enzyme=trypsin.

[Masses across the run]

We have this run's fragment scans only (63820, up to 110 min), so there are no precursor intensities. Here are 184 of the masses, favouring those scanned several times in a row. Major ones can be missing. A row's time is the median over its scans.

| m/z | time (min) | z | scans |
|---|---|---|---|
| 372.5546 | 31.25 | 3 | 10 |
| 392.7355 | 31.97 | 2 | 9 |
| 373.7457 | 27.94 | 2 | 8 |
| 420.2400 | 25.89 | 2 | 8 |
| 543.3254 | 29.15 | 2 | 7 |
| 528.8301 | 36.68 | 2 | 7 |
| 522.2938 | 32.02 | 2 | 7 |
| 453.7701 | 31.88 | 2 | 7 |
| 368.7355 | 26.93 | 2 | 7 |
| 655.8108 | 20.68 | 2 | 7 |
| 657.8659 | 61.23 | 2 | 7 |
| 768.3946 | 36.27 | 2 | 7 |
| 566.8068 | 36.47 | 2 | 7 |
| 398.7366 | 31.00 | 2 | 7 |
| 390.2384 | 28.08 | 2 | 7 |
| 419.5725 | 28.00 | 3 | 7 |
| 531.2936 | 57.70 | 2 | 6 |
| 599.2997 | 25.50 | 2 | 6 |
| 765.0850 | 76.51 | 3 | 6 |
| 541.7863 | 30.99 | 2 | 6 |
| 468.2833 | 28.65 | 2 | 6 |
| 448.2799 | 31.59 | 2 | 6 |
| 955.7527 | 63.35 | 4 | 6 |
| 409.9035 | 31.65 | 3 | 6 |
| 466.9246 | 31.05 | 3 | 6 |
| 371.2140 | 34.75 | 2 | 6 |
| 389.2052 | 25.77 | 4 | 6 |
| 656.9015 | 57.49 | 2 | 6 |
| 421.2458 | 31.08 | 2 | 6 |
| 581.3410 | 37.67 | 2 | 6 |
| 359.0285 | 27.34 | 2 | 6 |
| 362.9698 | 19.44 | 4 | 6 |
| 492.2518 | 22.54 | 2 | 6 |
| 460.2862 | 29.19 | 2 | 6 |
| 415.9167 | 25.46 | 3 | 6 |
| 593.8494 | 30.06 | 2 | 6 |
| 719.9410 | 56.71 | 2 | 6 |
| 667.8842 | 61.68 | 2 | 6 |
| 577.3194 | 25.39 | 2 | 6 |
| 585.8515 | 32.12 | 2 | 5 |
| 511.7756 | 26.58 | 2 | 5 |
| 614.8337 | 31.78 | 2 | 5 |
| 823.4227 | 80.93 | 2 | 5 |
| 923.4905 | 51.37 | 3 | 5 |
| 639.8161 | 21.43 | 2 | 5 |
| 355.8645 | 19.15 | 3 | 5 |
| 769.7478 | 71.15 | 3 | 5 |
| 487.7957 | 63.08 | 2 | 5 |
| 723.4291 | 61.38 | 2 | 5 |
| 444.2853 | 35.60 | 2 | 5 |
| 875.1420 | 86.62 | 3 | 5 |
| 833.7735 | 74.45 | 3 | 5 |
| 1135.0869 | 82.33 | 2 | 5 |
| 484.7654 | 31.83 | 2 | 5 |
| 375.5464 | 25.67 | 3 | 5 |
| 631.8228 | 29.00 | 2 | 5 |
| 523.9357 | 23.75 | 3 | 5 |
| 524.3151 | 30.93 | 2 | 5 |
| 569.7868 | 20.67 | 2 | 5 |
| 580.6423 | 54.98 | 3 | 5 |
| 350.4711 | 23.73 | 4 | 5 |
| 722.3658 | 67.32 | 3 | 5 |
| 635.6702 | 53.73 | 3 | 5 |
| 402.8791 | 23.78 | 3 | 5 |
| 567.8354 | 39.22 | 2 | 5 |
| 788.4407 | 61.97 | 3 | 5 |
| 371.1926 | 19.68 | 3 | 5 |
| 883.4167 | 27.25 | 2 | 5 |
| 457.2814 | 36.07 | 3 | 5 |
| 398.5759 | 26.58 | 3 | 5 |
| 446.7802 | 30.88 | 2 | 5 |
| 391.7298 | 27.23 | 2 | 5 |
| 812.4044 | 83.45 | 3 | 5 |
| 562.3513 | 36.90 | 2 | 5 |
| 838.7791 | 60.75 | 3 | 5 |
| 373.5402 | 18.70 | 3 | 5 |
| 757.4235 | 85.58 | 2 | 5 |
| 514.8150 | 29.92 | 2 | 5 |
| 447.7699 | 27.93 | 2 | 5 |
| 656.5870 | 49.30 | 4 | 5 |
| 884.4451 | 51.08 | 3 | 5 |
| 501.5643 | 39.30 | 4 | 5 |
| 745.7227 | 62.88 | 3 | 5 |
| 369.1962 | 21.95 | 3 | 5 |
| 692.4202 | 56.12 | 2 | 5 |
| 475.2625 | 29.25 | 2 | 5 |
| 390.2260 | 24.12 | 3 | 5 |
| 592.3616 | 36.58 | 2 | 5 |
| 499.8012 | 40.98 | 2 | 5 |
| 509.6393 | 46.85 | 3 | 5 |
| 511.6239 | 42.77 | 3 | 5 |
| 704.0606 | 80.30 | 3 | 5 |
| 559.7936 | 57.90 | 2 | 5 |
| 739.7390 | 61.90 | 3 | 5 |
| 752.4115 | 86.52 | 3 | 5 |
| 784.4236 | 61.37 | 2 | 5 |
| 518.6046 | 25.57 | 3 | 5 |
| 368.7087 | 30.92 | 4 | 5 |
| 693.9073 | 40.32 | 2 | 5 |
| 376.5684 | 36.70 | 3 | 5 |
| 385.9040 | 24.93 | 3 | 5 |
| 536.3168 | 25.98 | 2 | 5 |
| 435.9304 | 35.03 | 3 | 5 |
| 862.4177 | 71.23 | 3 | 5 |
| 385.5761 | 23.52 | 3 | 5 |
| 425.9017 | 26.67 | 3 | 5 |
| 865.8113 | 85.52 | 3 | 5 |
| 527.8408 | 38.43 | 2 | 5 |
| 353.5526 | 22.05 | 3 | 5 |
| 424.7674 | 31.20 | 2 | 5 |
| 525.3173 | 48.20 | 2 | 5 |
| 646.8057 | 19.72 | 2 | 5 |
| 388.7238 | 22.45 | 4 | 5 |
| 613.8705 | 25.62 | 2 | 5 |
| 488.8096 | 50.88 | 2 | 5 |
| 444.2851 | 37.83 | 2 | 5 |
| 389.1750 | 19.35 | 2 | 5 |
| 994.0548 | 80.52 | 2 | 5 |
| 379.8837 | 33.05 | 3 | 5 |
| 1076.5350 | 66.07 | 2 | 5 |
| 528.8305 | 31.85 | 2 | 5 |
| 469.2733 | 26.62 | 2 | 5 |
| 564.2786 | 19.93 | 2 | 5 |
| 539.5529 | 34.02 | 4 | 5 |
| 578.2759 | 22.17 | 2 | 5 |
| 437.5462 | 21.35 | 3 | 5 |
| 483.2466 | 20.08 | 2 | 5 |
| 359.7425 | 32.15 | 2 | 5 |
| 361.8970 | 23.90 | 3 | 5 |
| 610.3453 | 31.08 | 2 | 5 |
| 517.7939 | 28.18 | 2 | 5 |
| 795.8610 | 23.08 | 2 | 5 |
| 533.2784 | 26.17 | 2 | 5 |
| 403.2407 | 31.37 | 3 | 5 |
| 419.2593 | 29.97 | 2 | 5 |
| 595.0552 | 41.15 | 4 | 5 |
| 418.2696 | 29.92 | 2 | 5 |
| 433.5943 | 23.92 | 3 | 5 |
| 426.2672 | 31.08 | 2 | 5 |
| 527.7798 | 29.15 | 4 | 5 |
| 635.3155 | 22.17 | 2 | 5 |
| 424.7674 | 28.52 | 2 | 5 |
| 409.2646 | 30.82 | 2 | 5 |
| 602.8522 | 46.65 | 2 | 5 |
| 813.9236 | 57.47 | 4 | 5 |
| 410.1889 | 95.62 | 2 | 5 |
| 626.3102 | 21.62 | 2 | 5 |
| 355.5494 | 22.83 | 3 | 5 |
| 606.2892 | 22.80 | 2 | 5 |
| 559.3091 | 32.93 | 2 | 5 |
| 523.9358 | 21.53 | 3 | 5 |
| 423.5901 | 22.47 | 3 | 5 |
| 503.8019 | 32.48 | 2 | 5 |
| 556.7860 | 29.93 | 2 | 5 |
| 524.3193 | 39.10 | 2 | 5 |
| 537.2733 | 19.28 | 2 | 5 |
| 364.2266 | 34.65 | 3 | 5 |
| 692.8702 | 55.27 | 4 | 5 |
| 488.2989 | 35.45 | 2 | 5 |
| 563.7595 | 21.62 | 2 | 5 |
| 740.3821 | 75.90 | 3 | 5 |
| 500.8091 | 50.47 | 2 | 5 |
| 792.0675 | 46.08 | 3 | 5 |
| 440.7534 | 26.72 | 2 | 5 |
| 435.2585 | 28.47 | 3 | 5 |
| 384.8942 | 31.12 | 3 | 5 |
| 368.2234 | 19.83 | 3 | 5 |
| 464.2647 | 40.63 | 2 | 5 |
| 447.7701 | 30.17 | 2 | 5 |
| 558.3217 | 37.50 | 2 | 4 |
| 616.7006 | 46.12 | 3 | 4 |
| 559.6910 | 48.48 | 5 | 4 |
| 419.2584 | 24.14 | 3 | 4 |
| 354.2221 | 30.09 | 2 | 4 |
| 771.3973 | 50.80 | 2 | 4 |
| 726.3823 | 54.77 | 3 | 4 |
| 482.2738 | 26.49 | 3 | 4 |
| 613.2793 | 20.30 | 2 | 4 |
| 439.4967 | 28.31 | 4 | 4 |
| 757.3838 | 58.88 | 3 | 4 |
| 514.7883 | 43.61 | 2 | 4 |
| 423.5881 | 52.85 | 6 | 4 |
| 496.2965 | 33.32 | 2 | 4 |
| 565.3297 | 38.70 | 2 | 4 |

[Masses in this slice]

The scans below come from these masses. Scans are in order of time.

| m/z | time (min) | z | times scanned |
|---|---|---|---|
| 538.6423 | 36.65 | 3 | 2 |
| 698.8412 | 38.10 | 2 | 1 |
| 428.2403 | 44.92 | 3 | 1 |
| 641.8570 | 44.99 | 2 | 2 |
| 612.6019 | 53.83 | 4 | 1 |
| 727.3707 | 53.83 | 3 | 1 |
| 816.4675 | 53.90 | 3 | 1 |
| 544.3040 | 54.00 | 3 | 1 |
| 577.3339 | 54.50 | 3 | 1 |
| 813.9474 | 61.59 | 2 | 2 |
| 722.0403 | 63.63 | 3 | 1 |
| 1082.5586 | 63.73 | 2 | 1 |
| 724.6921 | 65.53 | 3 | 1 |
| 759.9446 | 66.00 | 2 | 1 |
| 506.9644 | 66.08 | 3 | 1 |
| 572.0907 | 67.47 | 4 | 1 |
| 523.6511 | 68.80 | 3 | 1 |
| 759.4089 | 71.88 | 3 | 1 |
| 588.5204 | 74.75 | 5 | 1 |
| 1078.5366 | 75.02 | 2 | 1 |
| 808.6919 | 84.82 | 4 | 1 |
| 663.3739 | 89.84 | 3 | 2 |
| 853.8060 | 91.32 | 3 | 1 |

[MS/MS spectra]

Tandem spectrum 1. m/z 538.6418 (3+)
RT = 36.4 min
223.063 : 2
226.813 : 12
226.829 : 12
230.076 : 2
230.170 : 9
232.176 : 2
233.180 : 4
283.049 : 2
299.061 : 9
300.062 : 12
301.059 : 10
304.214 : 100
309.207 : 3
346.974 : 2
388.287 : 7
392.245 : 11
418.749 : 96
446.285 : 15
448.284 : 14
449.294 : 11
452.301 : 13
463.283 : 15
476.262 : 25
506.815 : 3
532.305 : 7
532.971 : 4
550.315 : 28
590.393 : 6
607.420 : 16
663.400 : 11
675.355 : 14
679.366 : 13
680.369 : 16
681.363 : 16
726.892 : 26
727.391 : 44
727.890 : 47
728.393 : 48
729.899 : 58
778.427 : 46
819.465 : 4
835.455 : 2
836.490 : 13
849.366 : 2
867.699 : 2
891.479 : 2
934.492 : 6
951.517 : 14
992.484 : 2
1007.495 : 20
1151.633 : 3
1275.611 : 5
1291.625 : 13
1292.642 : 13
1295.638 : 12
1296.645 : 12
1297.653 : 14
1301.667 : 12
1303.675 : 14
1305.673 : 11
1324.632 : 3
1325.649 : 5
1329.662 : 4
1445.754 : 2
Annotation: y2 +K[+304.2071]R = 607.420, y2²⁺ = 304.214, y5 +GGD = 836.490, y5²⁺ = 418.749, y6 +N[+0.9840] = 951.517, y6²⁺ = 476.262, y8 +SL = 1151.633, b1 +[+304.2071]-S = 392.245, b2 +A = 463.283, b3 +S = 550.315, b4 +L = 663.400, b5 +N[+0.9840] = 778.427, b6 +G = 835.455, b8 +GD = 1007.495, y2-NH3 = 590.393, y5-NH3 = 819.465, y6-NH3 = 934.492, b3-H2O = 532.305, internal-N[+0.9840]GG = 230.076
Assignment: [+304.2071]-SASLN[+0.9840]GGDK[+304.2071]R
Assignment confidence: 99%

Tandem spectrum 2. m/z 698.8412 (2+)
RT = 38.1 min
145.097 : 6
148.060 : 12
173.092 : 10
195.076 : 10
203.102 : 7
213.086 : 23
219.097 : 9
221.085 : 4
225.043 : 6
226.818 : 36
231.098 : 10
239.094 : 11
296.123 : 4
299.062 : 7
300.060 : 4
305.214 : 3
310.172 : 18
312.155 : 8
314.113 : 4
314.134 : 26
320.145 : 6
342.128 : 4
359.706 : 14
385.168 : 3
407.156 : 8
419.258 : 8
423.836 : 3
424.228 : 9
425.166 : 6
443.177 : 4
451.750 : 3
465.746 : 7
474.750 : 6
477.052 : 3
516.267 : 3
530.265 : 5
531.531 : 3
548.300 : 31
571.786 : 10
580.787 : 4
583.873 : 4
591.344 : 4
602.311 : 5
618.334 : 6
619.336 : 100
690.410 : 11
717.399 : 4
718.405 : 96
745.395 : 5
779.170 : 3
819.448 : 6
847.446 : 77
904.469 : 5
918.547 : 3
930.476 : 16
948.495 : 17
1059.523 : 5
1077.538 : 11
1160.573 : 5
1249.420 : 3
Annotation: y1 +E = 148.060, y2 +A = 219.097, y3 +T = 320.145, b1 +[+304.2071]-N = 419.258, b2 +E = 548.300, b3 +A = 619.336, b4 +V = 718.405, b5 +E = 847.446, b6 +T = 948.495, b7 +E = 1077.538, b3-NH3 = 602.311, b6-H2O = 930.476, b7-H2O = 1059.523, b8-H2O = 1160.573, a3 = 591.344, a4 = 690.410, a5 = 819.448, internal-TA-CO = 145.097, internal-TA = 173.092, internal-ET-CO = 203.102, internal-ET-H2O = 213.086, internal-ET = 231.098, cleaved tag = 305.214
Assignment: [+304.2071]-NEAVETETAE
Assignment confidence: 99%

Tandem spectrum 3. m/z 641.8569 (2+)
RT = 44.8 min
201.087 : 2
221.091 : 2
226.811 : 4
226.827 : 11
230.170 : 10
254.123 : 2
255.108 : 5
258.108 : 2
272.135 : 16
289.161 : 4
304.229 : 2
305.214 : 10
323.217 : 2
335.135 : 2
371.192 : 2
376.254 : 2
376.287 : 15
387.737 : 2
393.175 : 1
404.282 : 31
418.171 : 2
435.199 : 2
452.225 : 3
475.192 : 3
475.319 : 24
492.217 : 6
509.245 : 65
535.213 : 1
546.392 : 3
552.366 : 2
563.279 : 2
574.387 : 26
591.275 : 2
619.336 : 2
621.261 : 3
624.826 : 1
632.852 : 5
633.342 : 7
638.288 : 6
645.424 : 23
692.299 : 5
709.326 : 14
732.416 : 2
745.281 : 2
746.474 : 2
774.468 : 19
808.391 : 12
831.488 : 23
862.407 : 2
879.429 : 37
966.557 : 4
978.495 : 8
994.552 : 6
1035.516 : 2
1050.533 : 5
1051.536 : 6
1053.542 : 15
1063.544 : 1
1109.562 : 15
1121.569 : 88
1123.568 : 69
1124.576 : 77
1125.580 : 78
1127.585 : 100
Annotation: y2 +NR = 289.161, y3 +Y = 452.225, y4 +G = 509.245, y5 +E = 638.288, y6 +A = 709.326, y7 +V = 808.391, y8 +A = 879.429, b1 +[+304.2071]-V = 404.282, b2 +A = 475.319, b3 +V = 574.387, b4 +A = 645.424, b5 +E = 774.468, b6 +G = 831.488, b7 +Y = 994.552, y2-NH3 = 272.135, y3-NH3 = 435.199, y4-NH3 = 492.217, y5-NH3 = 621.261, y6-NH3 = 692.299, y8-NH3 = 862.407, a1 = 376.287, a3 = 546.392, a5 = 746.474, a7 = 966.557, precursor-H2O²⁺ = 632.852, precursor-NH3²⁺ = 633.342, internal-AEG = 258.108, internal-GYN = 335.135, internal-AVAE = 371.192, cleaved tag = 305.214
Assignment: [+304.2071]-VAVAEGYNR
Assignment confidence: 99%

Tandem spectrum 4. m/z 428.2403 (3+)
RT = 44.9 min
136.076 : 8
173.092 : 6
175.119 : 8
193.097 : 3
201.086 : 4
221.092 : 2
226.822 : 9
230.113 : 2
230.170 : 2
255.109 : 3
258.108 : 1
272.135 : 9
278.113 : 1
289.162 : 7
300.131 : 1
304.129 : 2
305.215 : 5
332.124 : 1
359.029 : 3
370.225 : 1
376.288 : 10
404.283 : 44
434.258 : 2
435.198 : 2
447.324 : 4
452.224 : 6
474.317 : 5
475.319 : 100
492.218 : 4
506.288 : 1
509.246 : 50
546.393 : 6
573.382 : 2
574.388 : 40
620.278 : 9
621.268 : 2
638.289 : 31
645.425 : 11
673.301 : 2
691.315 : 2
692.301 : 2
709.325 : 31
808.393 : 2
Same neutral mass as scan 3, at another charge and at about the same time. The peaks in common include that scan's b3, b4, y2, y3, y4, y5, y6 and y7.
Annotation: y1 +R = 175.119, y2 +N = 289.162, y3 +Y = 452.224, y4 +G = 509.246, y5 +E = 638.289, y6 +A = 709.325, y7 +V = 808.393, b1 +[+304.2071]-V = 404.283, b2 +A = 475.319, b3 +V = 574.388, b4 +A = 645.425, y2-NH3 = 272.135, y3-NH3 = 435.198, y4-NH3 = 492.218, y5-H2O = 620.278, y5-NH3 = 621.268, y6-H2O = 691.315, y6-NH3 = 692.301, a1 = 376.288, a2 = 447.324, a3 = 546.393, internal-AE-CO = 173.092, internal-GY-CO = 193.097, internal-AE = 201.086, internal-GY = 221.092, internal-AEG = 258.108, internal-YN = 278.113, imm(Y) = 136.076, cleaved tag = 305.215
Assignment: [+304.2071]-VAVAEGYNR
Assignment confidence: 99%

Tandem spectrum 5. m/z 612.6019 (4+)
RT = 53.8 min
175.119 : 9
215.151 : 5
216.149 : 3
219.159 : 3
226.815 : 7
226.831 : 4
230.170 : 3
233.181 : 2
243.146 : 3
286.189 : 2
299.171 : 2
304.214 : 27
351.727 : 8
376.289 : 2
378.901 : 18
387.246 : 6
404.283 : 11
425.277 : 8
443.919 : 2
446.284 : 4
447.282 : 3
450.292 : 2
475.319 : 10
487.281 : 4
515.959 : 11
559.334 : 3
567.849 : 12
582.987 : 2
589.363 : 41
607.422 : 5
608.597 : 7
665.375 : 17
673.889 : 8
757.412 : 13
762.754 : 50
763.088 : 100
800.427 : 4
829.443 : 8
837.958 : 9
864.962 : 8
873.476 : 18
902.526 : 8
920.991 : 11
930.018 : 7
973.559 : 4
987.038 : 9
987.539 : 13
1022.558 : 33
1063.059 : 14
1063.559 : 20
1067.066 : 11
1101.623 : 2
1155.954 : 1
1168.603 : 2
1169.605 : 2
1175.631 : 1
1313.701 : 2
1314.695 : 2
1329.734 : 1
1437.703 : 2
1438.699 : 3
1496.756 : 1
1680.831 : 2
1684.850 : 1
Annotation: y1 +R = 175.119, y2 +K[+304.2071] = 607.422, y2²⁺ = 304.214, y4²⁺ +IE = 425.277, y6²⁺ +RE = 567.849, y6³⁺ = 378.901, y8²⁺ +PD = 673.889, y10³⁺ +AQ = 515.959, y11²⁺ +E = 837.958, y12²⁺ +A = 873.476, y13²⁺ +L = 930.018, y14²⁺ +N = 987.038, y15²⁺ +A = 1022.558, b1 +[+304.2071]-V = 404.283, b2 +A = 475.319, b3 +N = 589.363, b6 +LAE = 902.526, b7 +A = 973.559, b8 +Q = 1101.623, b10 +PD = 1313.701, b14²⁺ = 920.991, y6-NH3²⁺ = 559.334, y8-NH3 = 1329.734, y8-NH3²⁺ = 665.375, y11-NH3²⁺ = 829.443, y12-NH3²⁺ = 864.962, a1 = 376.289, internal-ANL = 299.171, y14²⁺+i = 987.539, b10+i = 1314.695
Assignment: [+304.2071]-VANLAEAQPDREIEK[+304.2071]R
Assignment confidence: 99%

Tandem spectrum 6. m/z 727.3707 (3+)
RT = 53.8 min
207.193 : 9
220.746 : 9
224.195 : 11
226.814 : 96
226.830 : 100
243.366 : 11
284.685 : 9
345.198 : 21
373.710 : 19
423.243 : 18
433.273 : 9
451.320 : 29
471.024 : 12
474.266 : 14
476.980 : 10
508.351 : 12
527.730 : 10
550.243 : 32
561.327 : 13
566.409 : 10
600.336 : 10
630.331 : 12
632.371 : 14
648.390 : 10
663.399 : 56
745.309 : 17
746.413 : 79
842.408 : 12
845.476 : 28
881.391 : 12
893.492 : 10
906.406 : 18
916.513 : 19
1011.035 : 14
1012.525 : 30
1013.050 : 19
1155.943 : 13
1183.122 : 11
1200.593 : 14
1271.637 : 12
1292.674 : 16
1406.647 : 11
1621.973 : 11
Annotation: y6 = 630.331, y8 +EM[+15.9949] = 906.406, b3 +[+304.2071]-AAN = 561.327, b4 +A = 632.371, b6 +GG = 746.413, b7 +V = 845.476, b8 +A = 916.513, y8-CH4SO = 842.408, y12-CH4SO = 1200.593, y13-CH4SO = 1271.637
Assignment: [+304.2071]-AANAGGVATSGLEM[+15.9949]AQNAAR
Assignment confidence: 90%

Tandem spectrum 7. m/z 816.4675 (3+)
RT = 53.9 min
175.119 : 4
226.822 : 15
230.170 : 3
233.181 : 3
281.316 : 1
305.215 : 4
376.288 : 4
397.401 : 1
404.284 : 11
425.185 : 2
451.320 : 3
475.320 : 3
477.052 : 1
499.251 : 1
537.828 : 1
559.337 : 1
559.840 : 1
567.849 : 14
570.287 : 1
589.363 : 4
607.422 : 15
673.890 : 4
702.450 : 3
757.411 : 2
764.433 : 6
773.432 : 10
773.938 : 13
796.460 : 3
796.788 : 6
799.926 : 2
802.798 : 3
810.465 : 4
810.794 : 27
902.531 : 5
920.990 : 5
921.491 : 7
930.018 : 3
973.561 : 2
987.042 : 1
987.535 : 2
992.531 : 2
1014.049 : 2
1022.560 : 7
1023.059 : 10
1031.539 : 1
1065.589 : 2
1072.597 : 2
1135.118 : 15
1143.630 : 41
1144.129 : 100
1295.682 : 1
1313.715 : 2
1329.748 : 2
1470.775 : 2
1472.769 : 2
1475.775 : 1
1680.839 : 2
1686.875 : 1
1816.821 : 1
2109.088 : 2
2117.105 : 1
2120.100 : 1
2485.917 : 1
Same neutral mass as scan 5, in a different charge state and at about the same time. Recurring here: scan 5's b14²⁺, y1, y2, y6²⁺, y8²⁺, y13²⁺, y14²⁺ and y15²⁺.
Annotation: y1 +R = 175.119, y2 +K[+304.2071] = 607.422, y6²⁺ = 567.849, y8²⁺ +PD = 673.890, y10²⁺ +AQ = 773.432, y13²⁺ +LAE = 930.018, y14²⁺ +N = 987.042, y15²⁺ +A = 1022.560, b1 +[+304.2071]-V = 404.284, b2 +A = 475.320, b3 +N = 589.363, b4 +L = 702.450, b6 +AE = 902.531, b7 +A = 973.561, b10 +QPD = 1313.715, b12²⁺ +RE = 799.926, b14²⁺ +IE = 920.990, y6-NH3²⁺ = 559.337, y8-NH3 = 1329.748, y10-H2O²⁺ = 764.433, y15-NH3²⁺ = 1014.049, b10-H2O = 1295.682, a1 = 376.288, precursor-H2O³⁺ = 810.465, precursor-NH3³⁺ = 810.794, cleaved tag = 305.215, y10²⁺+i = 773.938, b14²⁺+i = 921.491, y14²⁺+i = 987.535, y15²⁺+i = 1023.059
Assignment: [+304.2071]-VANLAEAQPDREIEK[+304.2071]R
Assignment confidence: 99%

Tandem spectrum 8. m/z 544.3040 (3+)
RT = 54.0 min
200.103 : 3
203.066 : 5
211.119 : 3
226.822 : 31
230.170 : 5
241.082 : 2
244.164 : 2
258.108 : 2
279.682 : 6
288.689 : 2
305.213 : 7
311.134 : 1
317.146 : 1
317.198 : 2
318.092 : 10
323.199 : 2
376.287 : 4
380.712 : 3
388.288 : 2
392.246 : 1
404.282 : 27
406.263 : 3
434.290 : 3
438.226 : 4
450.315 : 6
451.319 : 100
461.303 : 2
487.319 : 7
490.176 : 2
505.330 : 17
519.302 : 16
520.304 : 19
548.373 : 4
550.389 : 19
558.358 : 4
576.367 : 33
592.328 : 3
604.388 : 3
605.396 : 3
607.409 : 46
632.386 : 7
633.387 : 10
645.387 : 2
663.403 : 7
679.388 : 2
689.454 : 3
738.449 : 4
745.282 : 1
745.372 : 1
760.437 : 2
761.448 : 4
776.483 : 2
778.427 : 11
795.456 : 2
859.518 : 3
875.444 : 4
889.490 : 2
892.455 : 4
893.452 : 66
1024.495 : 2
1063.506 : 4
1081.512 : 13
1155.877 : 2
Annotation: y1 +K[+304.2071] = 451.319, y2 +V = 550.389, y3 +G = 607.409, y4 +M = 738.449, b1 +[+304.2071]-V = 404.282, b2 +T = 505.330, b3 +A = 576.367, b4 +S = 663.403, b5 +D = 778.427, b6 +D = 893.452, b7 +M = 1024.495, b8 +G = 1081.512, y1-NH3 = 434.290, b2-H2O = 487.319, b3-H2O = 558.358, b4-H2O = 645.387, b6-H2O = 875.444, b8-H2O = 1063.506, a1 = 376.287, a3 = 548.373, internal-SD = 203.066, internal-SDD = 318.092, cleaved tag = 305.213
Assignment: [+304.2071]-VTASDDMGVK[+304.2071]
Assignment confidence: 99%

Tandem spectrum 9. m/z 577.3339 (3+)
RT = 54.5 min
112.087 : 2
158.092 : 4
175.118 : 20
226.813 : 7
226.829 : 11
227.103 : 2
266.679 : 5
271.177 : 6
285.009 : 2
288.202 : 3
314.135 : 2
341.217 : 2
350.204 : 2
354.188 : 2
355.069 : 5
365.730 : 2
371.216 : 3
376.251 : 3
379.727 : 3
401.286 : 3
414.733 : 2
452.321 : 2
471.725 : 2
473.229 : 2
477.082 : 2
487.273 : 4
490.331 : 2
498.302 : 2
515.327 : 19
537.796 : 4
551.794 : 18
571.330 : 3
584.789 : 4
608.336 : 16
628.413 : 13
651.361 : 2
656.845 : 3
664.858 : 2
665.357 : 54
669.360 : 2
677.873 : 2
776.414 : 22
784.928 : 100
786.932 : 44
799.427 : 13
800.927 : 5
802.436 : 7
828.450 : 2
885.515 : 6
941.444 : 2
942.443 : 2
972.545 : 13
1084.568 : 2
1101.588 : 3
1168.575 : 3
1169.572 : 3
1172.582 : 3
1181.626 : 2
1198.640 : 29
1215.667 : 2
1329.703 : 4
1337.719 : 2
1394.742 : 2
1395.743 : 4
Annotation: y1 +R = 175.118, y2 +L = 288.202, y3 +I = 401.286, y4 +N = 515.327, y5 +L = 628.413, y7 +QE = 885.515, y8 +S = 972.545, y9 +E = 1101.588, y10 +P = 1198.640, y11²⁺ +R = 677.873, b1 +[+304.2071]-A = 376.251, b2²⁺ +R = 266.679, b4²⁺ +PE = 379.727, b6²⁺ +SQ = 487.273, b7²⁺ +E = 551.794, b8 +L = 1215.667, b8²⁺ = 608.336, b9 +N = 1329.703, b9²⁺ = 665.357, y1-NH3 = 158.092, y2-NH3 = 271.177, y4-NH3 = 498.302, y11-NH3 = 1337.719, y11-NH3²⁺ = 669.360, b4-NH3²⁺ = 371.216, b5-NH3 = 828.450, b5-NH3²⁺ = 414.733, b7-H2O = 1084.568, b9-NH3²⁺ = 656.845, precursor-H2O³⁺ = 571.330, internal-PE = 227.103, internal-PES = 314.135, internal-LNI = 341.217, imm(R-NH3) = 112.087
Assignment: [+304.2071]-ARPESQELNILR
Assignment confidence: 99%

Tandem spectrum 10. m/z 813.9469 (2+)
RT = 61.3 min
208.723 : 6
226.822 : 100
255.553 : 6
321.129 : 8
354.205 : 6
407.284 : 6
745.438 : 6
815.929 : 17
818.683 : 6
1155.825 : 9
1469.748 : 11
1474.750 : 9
Annotation: none
Assignment: unknown

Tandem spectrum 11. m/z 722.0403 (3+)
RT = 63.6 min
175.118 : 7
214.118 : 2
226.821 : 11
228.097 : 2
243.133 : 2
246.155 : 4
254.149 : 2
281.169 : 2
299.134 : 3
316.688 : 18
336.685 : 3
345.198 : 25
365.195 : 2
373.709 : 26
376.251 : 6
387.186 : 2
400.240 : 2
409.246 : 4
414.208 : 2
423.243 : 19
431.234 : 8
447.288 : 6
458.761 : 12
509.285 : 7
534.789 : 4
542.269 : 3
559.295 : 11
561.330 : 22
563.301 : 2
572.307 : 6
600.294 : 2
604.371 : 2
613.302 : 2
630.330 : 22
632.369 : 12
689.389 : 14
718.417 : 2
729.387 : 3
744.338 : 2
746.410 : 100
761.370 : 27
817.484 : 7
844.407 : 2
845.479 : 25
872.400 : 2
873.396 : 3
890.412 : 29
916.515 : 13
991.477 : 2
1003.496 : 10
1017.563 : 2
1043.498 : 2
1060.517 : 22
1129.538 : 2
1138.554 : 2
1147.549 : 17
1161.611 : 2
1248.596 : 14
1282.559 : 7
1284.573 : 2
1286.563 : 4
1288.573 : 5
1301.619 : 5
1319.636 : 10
Compared with scan 6, this peptide measures about 15.99 Da lighter. Shared peaks include scan 6's b3, b4, b6, b7, b8 and y6. Shifted by that mass: that scan's y8 to 890.412.
Annotation: y1 +R = 175.118, y2 +A = 246.155, y4 +NA = 431.234, y5 +Q = 559.295, y6 +A = 630.330, y7 +M = 761.370, y8 +E = 890.412, y9 +L = 1003.496, y10 +G = 1060.517, y11 +S = 1147.549, y12 +T = 1248.596, y13 +A = 1319.636, b1 +[+304.2071]-A = 376.251, b2 +A = 447.288, b3 +N = 561.330, b4 +A = 632.369, b5 +G = 689.389, b6 +G = 746.410, b7 +V = 845.479, b8 +A = 916.515, b9 +T = 1017.563, b11 +SG = 1161.611, y4-NH3 = 414.208, y5-NH3 = 542.269, y6-NH3 = 613.302, y7-NH3 = 744.338, y8-H2O = 872.400, y10-NH3 = 1043.498, y11-H2O = 1129.538, y13-H2O = 1301.619, b6-NH3 = 729.387, a4 = 604.371, a6 = 718.417, a7 = 817.484, internal-GGV = 214.118, internal-LE = 243.133, internal-SGLE = 387.186
Assignment: [+304.2071]-AANAGGVATSGLEMAQNAAR
Assignment confidence: 99%

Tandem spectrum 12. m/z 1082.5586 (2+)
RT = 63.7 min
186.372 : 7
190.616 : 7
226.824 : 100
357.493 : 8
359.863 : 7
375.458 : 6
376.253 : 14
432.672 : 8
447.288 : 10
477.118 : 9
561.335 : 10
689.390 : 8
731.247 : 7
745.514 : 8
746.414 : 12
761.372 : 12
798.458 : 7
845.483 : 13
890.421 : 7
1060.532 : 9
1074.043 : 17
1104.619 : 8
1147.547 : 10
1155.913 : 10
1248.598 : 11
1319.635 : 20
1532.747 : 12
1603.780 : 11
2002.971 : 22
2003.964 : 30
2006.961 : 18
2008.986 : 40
The same neutral mass as scan 11, in a different charge state and at about the same time. Shared peaks include that scan's b6, b7, y7, y8, y10, y11, y12 and y13.
Annotation: y7 = 761.372, y8 +E = 890.421, y10 +GL = 1060.532, y11 +S = 1147.547, y12 +T = 1248.598, y13 +A = 1319.635, y16 +GGV = 1532.747, y17 +A = 1603.780, b1 +[+304.2071]-A = 376.253, b2 +A = 447.288, b3 +N = 561.335, b5 +AG = 689.390, b6 +G = 746.414, b7 +V = 845.483, b10 +ATS = 1104.619, precursor-NH3²⁺ = 1074.043
Assignment: [+304.2071]-AANAGGVATSGLEMAQNAAR
Assignment confidence: 99%

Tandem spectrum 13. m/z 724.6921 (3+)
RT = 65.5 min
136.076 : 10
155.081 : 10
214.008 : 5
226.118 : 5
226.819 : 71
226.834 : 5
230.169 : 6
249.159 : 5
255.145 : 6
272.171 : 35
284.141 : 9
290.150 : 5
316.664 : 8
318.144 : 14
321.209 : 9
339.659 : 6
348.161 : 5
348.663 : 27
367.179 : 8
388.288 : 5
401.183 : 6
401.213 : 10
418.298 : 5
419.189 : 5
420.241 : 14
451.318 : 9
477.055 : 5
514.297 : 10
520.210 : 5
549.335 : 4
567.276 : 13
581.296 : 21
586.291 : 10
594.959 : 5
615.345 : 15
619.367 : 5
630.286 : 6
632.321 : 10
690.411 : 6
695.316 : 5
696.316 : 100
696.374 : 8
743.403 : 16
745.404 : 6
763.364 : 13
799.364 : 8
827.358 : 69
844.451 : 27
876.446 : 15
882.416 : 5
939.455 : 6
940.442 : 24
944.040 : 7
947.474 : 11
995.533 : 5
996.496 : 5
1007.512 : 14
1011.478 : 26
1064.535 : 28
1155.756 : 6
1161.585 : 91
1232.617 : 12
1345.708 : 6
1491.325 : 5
Annotation: y2 +PR = 272.171, y3 +E = 401.213, y4 +L = 514.297, y5 +T = 615.345, y6 +Q = 743.403, y7 +T = 844.451, y8 +Y = 1007.512, y9 +G = 1064.535, y10 +P = 1161.585, y10²⁺ = 581.296, y11 +A = 1232.617, y12 +L = 1345.708, b1 +[+304.2071]-D = 420.241, b2 +M[+15.9949] = 567.276, b3 +E = 696.316, b4 +M = 827.358, b5 +L = 940.442, b6 +A = 1011.478, y2-NH3 = 255.145, b3-CH4SO = 632.321, b4-CH4SO = 763.364, b5-CH4SO = 876.446, b6-CH4SO = 947.474, a4 = 799.364, internal-PG = 155.081, internal-APG = 226.118, internal-PGY = 318.144, internal-PGYT = 419.189, imm(Y) = 136.076
Assignment: [+304.2071]-DM[+15.9949]EMLAPGYTQTLEPR
Assignment confidence: 99%

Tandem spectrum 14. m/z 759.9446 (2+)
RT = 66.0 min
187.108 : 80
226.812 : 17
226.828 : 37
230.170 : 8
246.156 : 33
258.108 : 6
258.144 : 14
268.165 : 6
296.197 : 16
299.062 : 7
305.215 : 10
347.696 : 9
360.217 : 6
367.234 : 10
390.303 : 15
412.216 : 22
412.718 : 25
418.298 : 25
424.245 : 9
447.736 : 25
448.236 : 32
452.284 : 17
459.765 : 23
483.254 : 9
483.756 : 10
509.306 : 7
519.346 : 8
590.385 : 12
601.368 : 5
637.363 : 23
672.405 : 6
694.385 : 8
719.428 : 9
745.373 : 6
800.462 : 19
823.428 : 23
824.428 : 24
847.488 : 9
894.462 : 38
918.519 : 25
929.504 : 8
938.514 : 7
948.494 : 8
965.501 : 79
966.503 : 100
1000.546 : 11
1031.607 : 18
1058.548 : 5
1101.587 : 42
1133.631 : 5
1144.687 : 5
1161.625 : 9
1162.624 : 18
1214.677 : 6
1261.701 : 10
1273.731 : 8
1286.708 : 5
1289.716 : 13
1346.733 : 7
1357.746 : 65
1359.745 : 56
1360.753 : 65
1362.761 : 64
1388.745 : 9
Annotation: y2 +AR = 246.156, y5 +LIE = 601.368, y6 +A = 672.405, y7 +Q = 800.462, y8 +E = 929.504, y9 +A = 1000.546, y10 +T = 1101.587, b1 +[+304.2071]-I = 418.298, b2 +T = 519.346, b3 +A = 590.385, b4 +E = 719.428, b5 +Q = 847.488, b6 +A = 918.519, b7 +L = 1031.607, b8 +I = 1144.687, b9 +E = 1273.731, a1 = 390.303, cleaved tag = 305.215
Assignment: [+304.2071]-ITAEQALIEAR
Assignment confidence: 99%

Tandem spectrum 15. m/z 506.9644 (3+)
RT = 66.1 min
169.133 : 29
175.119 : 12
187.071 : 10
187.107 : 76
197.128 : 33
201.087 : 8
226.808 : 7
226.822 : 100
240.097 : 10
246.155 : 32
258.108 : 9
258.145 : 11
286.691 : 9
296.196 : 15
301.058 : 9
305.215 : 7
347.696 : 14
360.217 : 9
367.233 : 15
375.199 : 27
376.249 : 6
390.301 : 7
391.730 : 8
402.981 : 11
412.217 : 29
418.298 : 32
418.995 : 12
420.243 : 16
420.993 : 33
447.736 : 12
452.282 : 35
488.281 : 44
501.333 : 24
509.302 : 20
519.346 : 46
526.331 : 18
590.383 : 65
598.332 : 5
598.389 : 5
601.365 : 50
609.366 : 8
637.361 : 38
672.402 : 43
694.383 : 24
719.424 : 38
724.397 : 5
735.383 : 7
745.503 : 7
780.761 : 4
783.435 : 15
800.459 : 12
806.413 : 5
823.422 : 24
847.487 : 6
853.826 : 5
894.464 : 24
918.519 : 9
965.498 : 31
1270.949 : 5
Same neutral mass as scan 14, at another charge and at about the same time. The peaks in common include scan 14's b3, b4, b5, b6, y2, y5, y6 and y7.
Annotation: y1 +R = 175.119, y2 +A = 246.155, y3 +E = 375.199, y4 +I = 488.281, y5 +L = 601.365, y6 +A = 672.402, y7 +Q = 800.459, b1 +[+304.2071]-I = 418.298, b2 +T = 519.346, b3 +A = 590.383, b4 +E = 719.424, b5 +Q = 847.487, b6 +A = 918.519, y7-NH3 = 783.435, y7-H2O²⁺ = 391.730, b2-H2O = 501.333, a1 = 390.301, cleaved tag = 305.215
Assignment: [+304.2071]-ITAEQALIEAR
Assignment confidence: 99%

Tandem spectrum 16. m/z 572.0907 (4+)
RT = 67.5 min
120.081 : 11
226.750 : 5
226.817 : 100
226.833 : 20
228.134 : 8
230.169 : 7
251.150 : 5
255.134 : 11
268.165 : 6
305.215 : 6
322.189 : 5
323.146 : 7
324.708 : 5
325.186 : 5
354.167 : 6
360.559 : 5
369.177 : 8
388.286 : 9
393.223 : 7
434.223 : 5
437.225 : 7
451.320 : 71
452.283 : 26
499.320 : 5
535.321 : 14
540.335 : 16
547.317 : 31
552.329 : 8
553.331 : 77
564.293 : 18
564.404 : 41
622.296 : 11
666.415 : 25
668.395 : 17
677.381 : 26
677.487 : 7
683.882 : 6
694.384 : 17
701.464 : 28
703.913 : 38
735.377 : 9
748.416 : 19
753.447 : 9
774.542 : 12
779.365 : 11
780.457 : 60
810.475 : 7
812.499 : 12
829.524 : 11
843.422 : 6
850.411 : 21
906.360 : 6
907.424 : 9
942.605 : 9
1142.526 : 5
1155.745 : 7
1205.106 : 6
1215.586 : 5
Annotation: y1 +K[+304.2071] = 451.320, y2 +I = 564.404, y3 +H = 701.464, y4 +Q = 829.524, y5 +L = 942.605, y6²⁺ +H = 540.335, y6³⁺ = 360.559, y9²⁺ +ANA = 668.395, y10²⁺ +A = 703.913, y11²⁺ +V = 753.447, y12²⁺ +N = 810.475, b1 +[+304.2071]-F = 452.283, b2 +T = 553.331, b3 +I = 666.415, b4 +N = 780.457, y4-NH3 = 812.499, b2-H2O = 535.321, internal-IN = 228.134, internal-HL = 251.150, internal-NAH = 323.146, imm(F) = 120.081, cleaved tag = 305.215
Assignment: [+304.2071]-FTINVAANAHLQHIK[+304.2071]
Assignment confidence: 99%
Probably co-isolated: [+304.2071]-QNFIQGEAEAFR, charge 3, m/z 571.97; its peaks: y2 = 322.189, y3 = 393.223, b2 = 547.317, b3 = 694.384, y7 = 779.365, y8 = 907.424

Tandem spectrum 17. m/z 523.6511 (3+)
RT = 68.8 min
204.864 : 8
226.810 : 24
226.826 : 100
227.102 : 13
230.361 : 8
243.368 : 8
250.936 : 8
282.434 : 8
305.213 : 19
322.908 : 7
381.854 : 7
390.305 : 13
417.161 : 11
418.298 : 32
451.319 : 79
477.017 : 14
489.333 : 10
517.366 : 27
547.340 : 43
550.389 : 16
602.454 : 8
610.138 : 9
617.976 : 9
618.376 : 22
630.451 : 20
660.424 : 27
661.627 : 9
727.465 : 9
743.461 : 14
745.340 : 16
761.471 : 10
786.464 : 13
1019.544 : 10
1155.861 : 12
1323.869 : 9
Annotation: y1 +K[+304.2071] = 451.319, y2 +V = 550.389, b1 +[+304.2071]-L = 418.298, b2 +E = 547.340, b3 +L = 660.424, b4 +T = 761.471, b4-H2O = 743.461, a1 = 390.305, cleaved tag = 305.213
Assignment: [+304.2071]-LELTEEVK[+304.2071]
Assignment confidence: 99%

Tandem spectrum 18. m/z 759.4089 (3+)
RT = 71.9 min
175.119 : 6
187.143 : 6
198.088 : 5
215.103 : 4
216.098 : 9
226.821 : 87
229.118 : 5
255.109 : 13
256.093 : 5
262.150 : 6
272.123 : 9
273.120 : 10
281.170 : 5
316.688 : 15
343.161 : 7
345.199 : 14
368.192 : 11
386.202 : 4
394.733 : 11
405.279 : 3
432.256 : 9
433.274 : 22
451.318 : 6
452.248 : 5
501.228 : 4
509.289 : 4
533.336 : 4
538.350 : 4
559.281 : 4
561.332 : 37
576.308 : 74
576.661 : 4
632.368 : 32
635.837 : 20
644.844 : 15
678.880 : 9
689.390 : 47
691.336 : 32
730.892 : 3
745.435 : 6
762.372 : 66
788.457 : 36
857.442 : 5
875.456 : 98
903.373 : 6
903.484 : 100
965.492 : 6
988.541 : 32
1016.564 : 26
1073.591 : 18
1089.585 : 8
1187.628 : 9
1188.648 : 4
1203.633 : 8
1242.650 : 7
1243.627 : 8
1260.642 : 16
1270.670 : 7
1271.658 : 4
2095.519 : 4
Annotation: y1 +R = 175.119, y2 +S = 262.150, y4 +GL = 432.256, y6 +GS = 576.308, y7 +D = 691.336, y8 +A = 762.372, y9 +I = 875.456, y10 +I = 988.541, y11 +T = 1089.585, y12 +N = 1203.633, y13 +G = 1260.642, b1 +[+304.2071]-Q = 433.274, b2 +Q = 561.332, b3 +A = 632.368, b4 +G = 689.390, b5 +V = 788.457, b6 +D = 903.484, b7 +I = 1016.564, b8 +G = 1073.591, b9 +N = 1187.628, y6-NH3 = 559.281, y9-H2O = 857.442, y13-H2O = 1242.650, y13-NH3 = 1243.627, b10-H2O = 1270.670, b10-NH3 = 1271.658, a1 = 405.279, a2 = 533.336, internal-NT-H2O = 198.088, internal-VD = 215.103, internal-NT = 216.098, internal-DI = 229.118, internal-GNT-H2O = 255.109, internal-GVD = 272.123, internal-GNT = 273.120, internal-AGVD = 343.161, internal-IGNT = 386.202
Assignment: [+304.2071]-QQAGVDIGNTIIADGSGLSR
Assignment confidence: 99%

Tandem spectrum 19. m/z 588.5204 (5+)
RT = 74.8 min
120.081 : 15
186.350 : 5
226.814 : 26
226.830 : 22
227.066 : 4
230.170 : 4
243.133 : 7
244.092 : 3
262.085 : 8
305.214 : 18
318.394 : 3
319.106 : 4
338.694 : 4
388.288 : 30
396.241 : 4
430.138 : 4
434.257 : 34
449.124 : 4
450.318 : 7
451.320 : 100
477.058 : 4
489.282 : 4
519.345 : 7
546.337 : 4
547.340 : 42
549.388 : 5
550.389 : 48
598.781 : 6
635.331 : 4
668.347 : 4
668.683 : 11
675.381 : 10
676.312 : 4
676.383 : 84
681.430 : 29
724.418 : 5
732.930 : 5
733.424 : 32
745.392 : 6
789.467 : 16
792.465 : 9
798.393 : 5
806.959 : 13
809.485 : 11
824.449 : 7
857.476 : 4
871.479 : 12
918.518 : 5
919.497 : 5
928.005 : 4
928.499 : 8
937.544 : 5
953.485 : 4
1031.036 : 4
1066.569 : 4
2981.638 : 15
Annotation: y1 +K[+304.2071] = 451.320, y2 +V = 550.389, y3 +M = 681.430, y4 +Q = 809.485, y6 +GA = 937.544, b1 +[+304.2071]-E = 434.257, b2 +I = 547.340, b3 +E = 676.383, b4 +L = 789.467, b5 +E = 918.518, b7²⁺ +NK[+304.2071] = 732.930, b10²⁺ +FEN = 928.005, y4-NH3 = 792.465, b7-NH3²⁺ = 724.418, b10-NH3²⁺ = 919.497, a2 = 519.345, internal-IE = 243.133, internal-EN = 244.092, internal-NM[+15.9949] = 262.085, internal-NM[+15.9949]G = 319.106, imm(F) = 120.081, cleaved tag = 305.214, b10²⁺+i = 928.499
Assignment: [+304.2071]-EIELENK[+304.2071]FENM[+15.9949]GAQMVK[+304.2071]
Assignment confidence: 99%

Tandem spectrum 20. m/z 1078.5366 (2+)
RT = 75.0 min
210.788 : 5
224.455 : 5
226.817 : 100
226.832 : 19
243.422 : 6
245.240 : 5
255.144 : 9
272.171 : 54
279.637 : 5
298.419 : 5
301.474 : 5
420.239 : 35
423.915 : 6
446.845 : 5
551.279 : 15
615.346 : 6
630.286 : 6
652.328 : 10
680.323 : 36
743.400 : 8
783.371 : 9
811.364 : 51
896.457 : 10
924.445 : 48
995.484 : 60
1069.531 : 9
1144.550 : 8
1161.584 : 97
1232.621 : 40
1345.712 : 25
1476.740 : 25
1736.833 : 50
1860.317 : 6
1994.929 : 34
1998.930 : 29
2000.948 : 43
Relative to scan 13, the neutral mass is about 16.00 Da lighter. Shared peaks include that scan's b1, y2, y5, y6, y10, y11 and y12. Moved by the same mass: scan 13's b2 to 551.279, b3 to 680.323, b4 to 811.364, b5 to 924.445, b6 to 995.484.
Annotation: y2 +PR = 272.171, y5 +TLE = 615.346, y6 +Q = 743.400, y10 = 1161.584, y11 +A = 1232.621, y12 +L = 1345.712, y13 +M = 1476.740, y15 +ME = 1736.833, b1 +[+304.2071]-D = 420.239, b2 +M = 551.279, b3 +E = 680.323, b4 +M = 811.364, b5 +L = 924.445, b6 +A = 995.484, y2-NH3 = 255.144, y10-NH3 = 1144.550, a3 = 652.328, a4 = 783.371, a5 = 896.457, precursor-H2O²⁺ = 1069.531
Assignment: [+304.2071]-DMEMLAPGYTQTLEPR
Assignment confidence: 99%

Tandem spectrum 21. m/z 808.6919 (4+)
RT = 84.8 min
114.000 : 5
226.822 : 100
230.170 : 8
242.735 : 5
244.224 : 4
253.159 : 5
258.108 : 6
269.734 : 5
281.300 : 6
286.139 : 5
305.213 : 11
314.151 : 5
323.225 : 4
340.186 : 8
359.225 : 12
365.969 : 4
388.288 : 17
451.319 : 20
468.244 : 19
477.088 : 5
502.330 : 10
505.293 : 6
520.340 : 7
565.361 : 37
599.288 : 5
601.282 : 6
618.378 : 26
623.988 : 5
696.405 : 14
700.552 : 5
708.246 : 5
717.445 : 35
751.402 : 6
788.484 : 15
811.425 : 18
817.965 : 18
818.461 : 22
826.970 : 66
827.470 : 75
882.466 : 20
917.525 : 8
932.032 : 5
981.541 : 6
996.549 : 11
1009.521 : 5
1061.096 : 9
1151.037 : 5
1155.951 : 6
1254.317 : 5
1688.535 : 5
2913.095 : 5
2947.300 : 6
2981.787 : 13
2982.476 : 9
Annotation: y1 +K[+304.2071] = 451.319, y2 +N = 565.361, y3 +M = 696.405, y4 +D = 811.425, y5 +A = 882.466, y6 +V = 981.541, b2 +[+304.2071]-AE = 505.293, b3 +L = 618.378, b4 +V = 717.445, b5 +A = 788.484, b6 +E = 917.525, b10²⁺ = 826.970, b12²⁺ +PI = 932.032, b10-H2O²⁺ = 817.965, b10-NH3²⁺ = 818.461, internal-EQ = 258.108, internal-VAD = 286.139, internal-PIE = 340.186, internal-PIEQ = 468.244, internal-SK[+304.2071]-H2O = 502.330, internal-SK[+304.2071] = 520.340, internal-PIEQM = 599.288, cleaved tag = 305.213, b10²⁺+i = 827.470
Assignment: [+304.2071]-AELVAESESK[+304.2071]PIEQMVADMNK[+304.2071]
Assignment confidence: 85%
Runners-up: [+304.2071]-AEVLAESESK[+304.2071]PIEQMVADMNK[+304.2071] [15%]
Different peptides fit this precursor.

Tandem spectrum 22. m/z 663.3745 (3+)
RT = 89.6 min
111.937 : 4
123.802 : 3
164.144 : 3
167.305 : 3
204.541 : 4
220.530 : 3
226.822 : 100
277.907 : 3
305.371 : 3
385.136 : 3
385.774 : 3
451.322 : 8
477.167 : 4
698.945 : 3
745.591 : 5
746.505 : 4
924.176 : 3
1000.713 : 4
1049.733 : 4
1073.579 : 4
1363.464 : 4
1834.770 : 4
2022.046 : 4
Annotation: none
Assignment: unassigned

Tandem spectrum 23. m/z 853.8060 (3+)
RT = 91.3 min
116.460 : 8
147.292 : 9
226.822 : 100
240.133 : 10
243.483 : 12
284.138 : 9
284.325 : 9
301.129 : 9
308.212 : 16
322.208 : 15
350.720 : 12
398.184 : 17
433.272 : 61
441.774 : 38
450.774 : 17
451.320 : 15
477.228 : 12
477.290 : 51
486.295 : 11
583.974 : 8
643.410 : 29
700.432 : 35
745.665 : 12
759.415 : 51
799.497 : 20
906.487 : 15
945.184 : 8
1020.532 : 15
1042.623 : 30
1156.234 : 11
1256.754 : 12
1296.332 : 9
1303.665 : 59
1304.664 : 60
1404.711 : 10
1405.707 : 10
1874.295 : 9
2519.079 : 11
Annotation: y7 = 759.415, y8 +F = 906.487, y9 +N = 1020.532, y11 +PW = 1303.665, y12 +T = 1404.711, b1 +[+304.2071]-Q = 433.272, b3 +PI = 643.410, b4 +G = 700.432, b5 +V = 799.497, b8 +TAA = 1042.623, b10 +IT = 1256.754, internal-PAA = 240.133, internal-PWN = 398.184, y11+i = 1304.664, y12+i = 1405.707
Assignment: [+304.2071]-QPIGVTAAITPWNFPAAMITR
Assignment confidence: 99%

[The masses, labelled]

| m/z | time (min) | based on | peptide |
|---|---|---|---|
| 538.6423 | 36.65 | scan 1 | [+304.2071]-SASLN[+0.9840]GGDK[+304.2071]R |
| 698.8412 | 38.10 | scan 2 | [+304.2071]-NEAVETETAE |
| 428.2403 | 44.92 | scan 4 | [+304.2071]-VAVAEGYNR |
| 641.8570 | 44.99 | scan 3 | [+304.2071]-VAVAEGYNR |
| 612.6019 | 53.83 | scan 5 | [+304.2071]-VANLAEAQPDREIEK[+304.2071]R |
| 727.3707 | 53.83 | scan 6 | [+304.2071]-AANAGGVATSGLEM[+15.9949]AQNAAR |
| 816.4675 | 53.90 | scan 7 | [+304.2071]-VANLAEAQPDREIEK[+304.2071]R |
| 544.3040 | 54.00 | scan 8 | [+304.2071]-VTASDDMGVK[+304.2071] |
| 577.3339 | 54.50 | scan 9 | [+304.2071]-ARPESQELNILR |
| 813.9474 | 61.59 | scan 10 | unknown |
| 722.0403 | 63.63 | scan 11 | [+304.2071]-AANAGGVATSGLEMAQNAAR |
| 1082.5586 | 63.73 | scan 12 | [+304.2071]-AANAGGVATSGLEMAQNAAR |
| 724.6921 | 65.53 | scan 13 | [+304.2071]-DM[+15.9949]EMLAPGYTQTLEPR |
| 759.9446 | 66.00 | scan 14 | [+304.2071]-ITAEQALIEAR |
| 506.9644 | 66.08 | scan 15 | [+304.2071]-ITAEQALIEAR |
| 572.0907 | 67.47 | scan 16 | [+304.2071]-FTINVAANAHLQHIK[+304.2071] |
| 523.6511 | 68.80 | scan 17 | [+304.2071]-LELTEEVK[+304.2071] |
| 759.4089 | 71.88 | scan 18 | [+304.2071]-QQAGVDIGNTIIADGSGLSR |
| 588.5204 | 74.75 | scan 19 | [+304.2071]-EIELENK[+304.2071]FENM[+15.9949]GAQMVK[+304.2071] |
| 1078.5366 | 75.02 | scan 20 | [+304.2071]-DMEMLAPGYTQTLEPR |
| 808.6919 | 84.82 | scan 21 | [+304.2071]-AELVAESESK[+304.2071]PIEQMVADMNK[+304.2071] |
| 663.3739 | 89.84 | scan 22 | unknown |
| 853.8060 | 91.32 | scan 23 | [+304.2071]-QPIGVTAAITPWNFPAAMITR |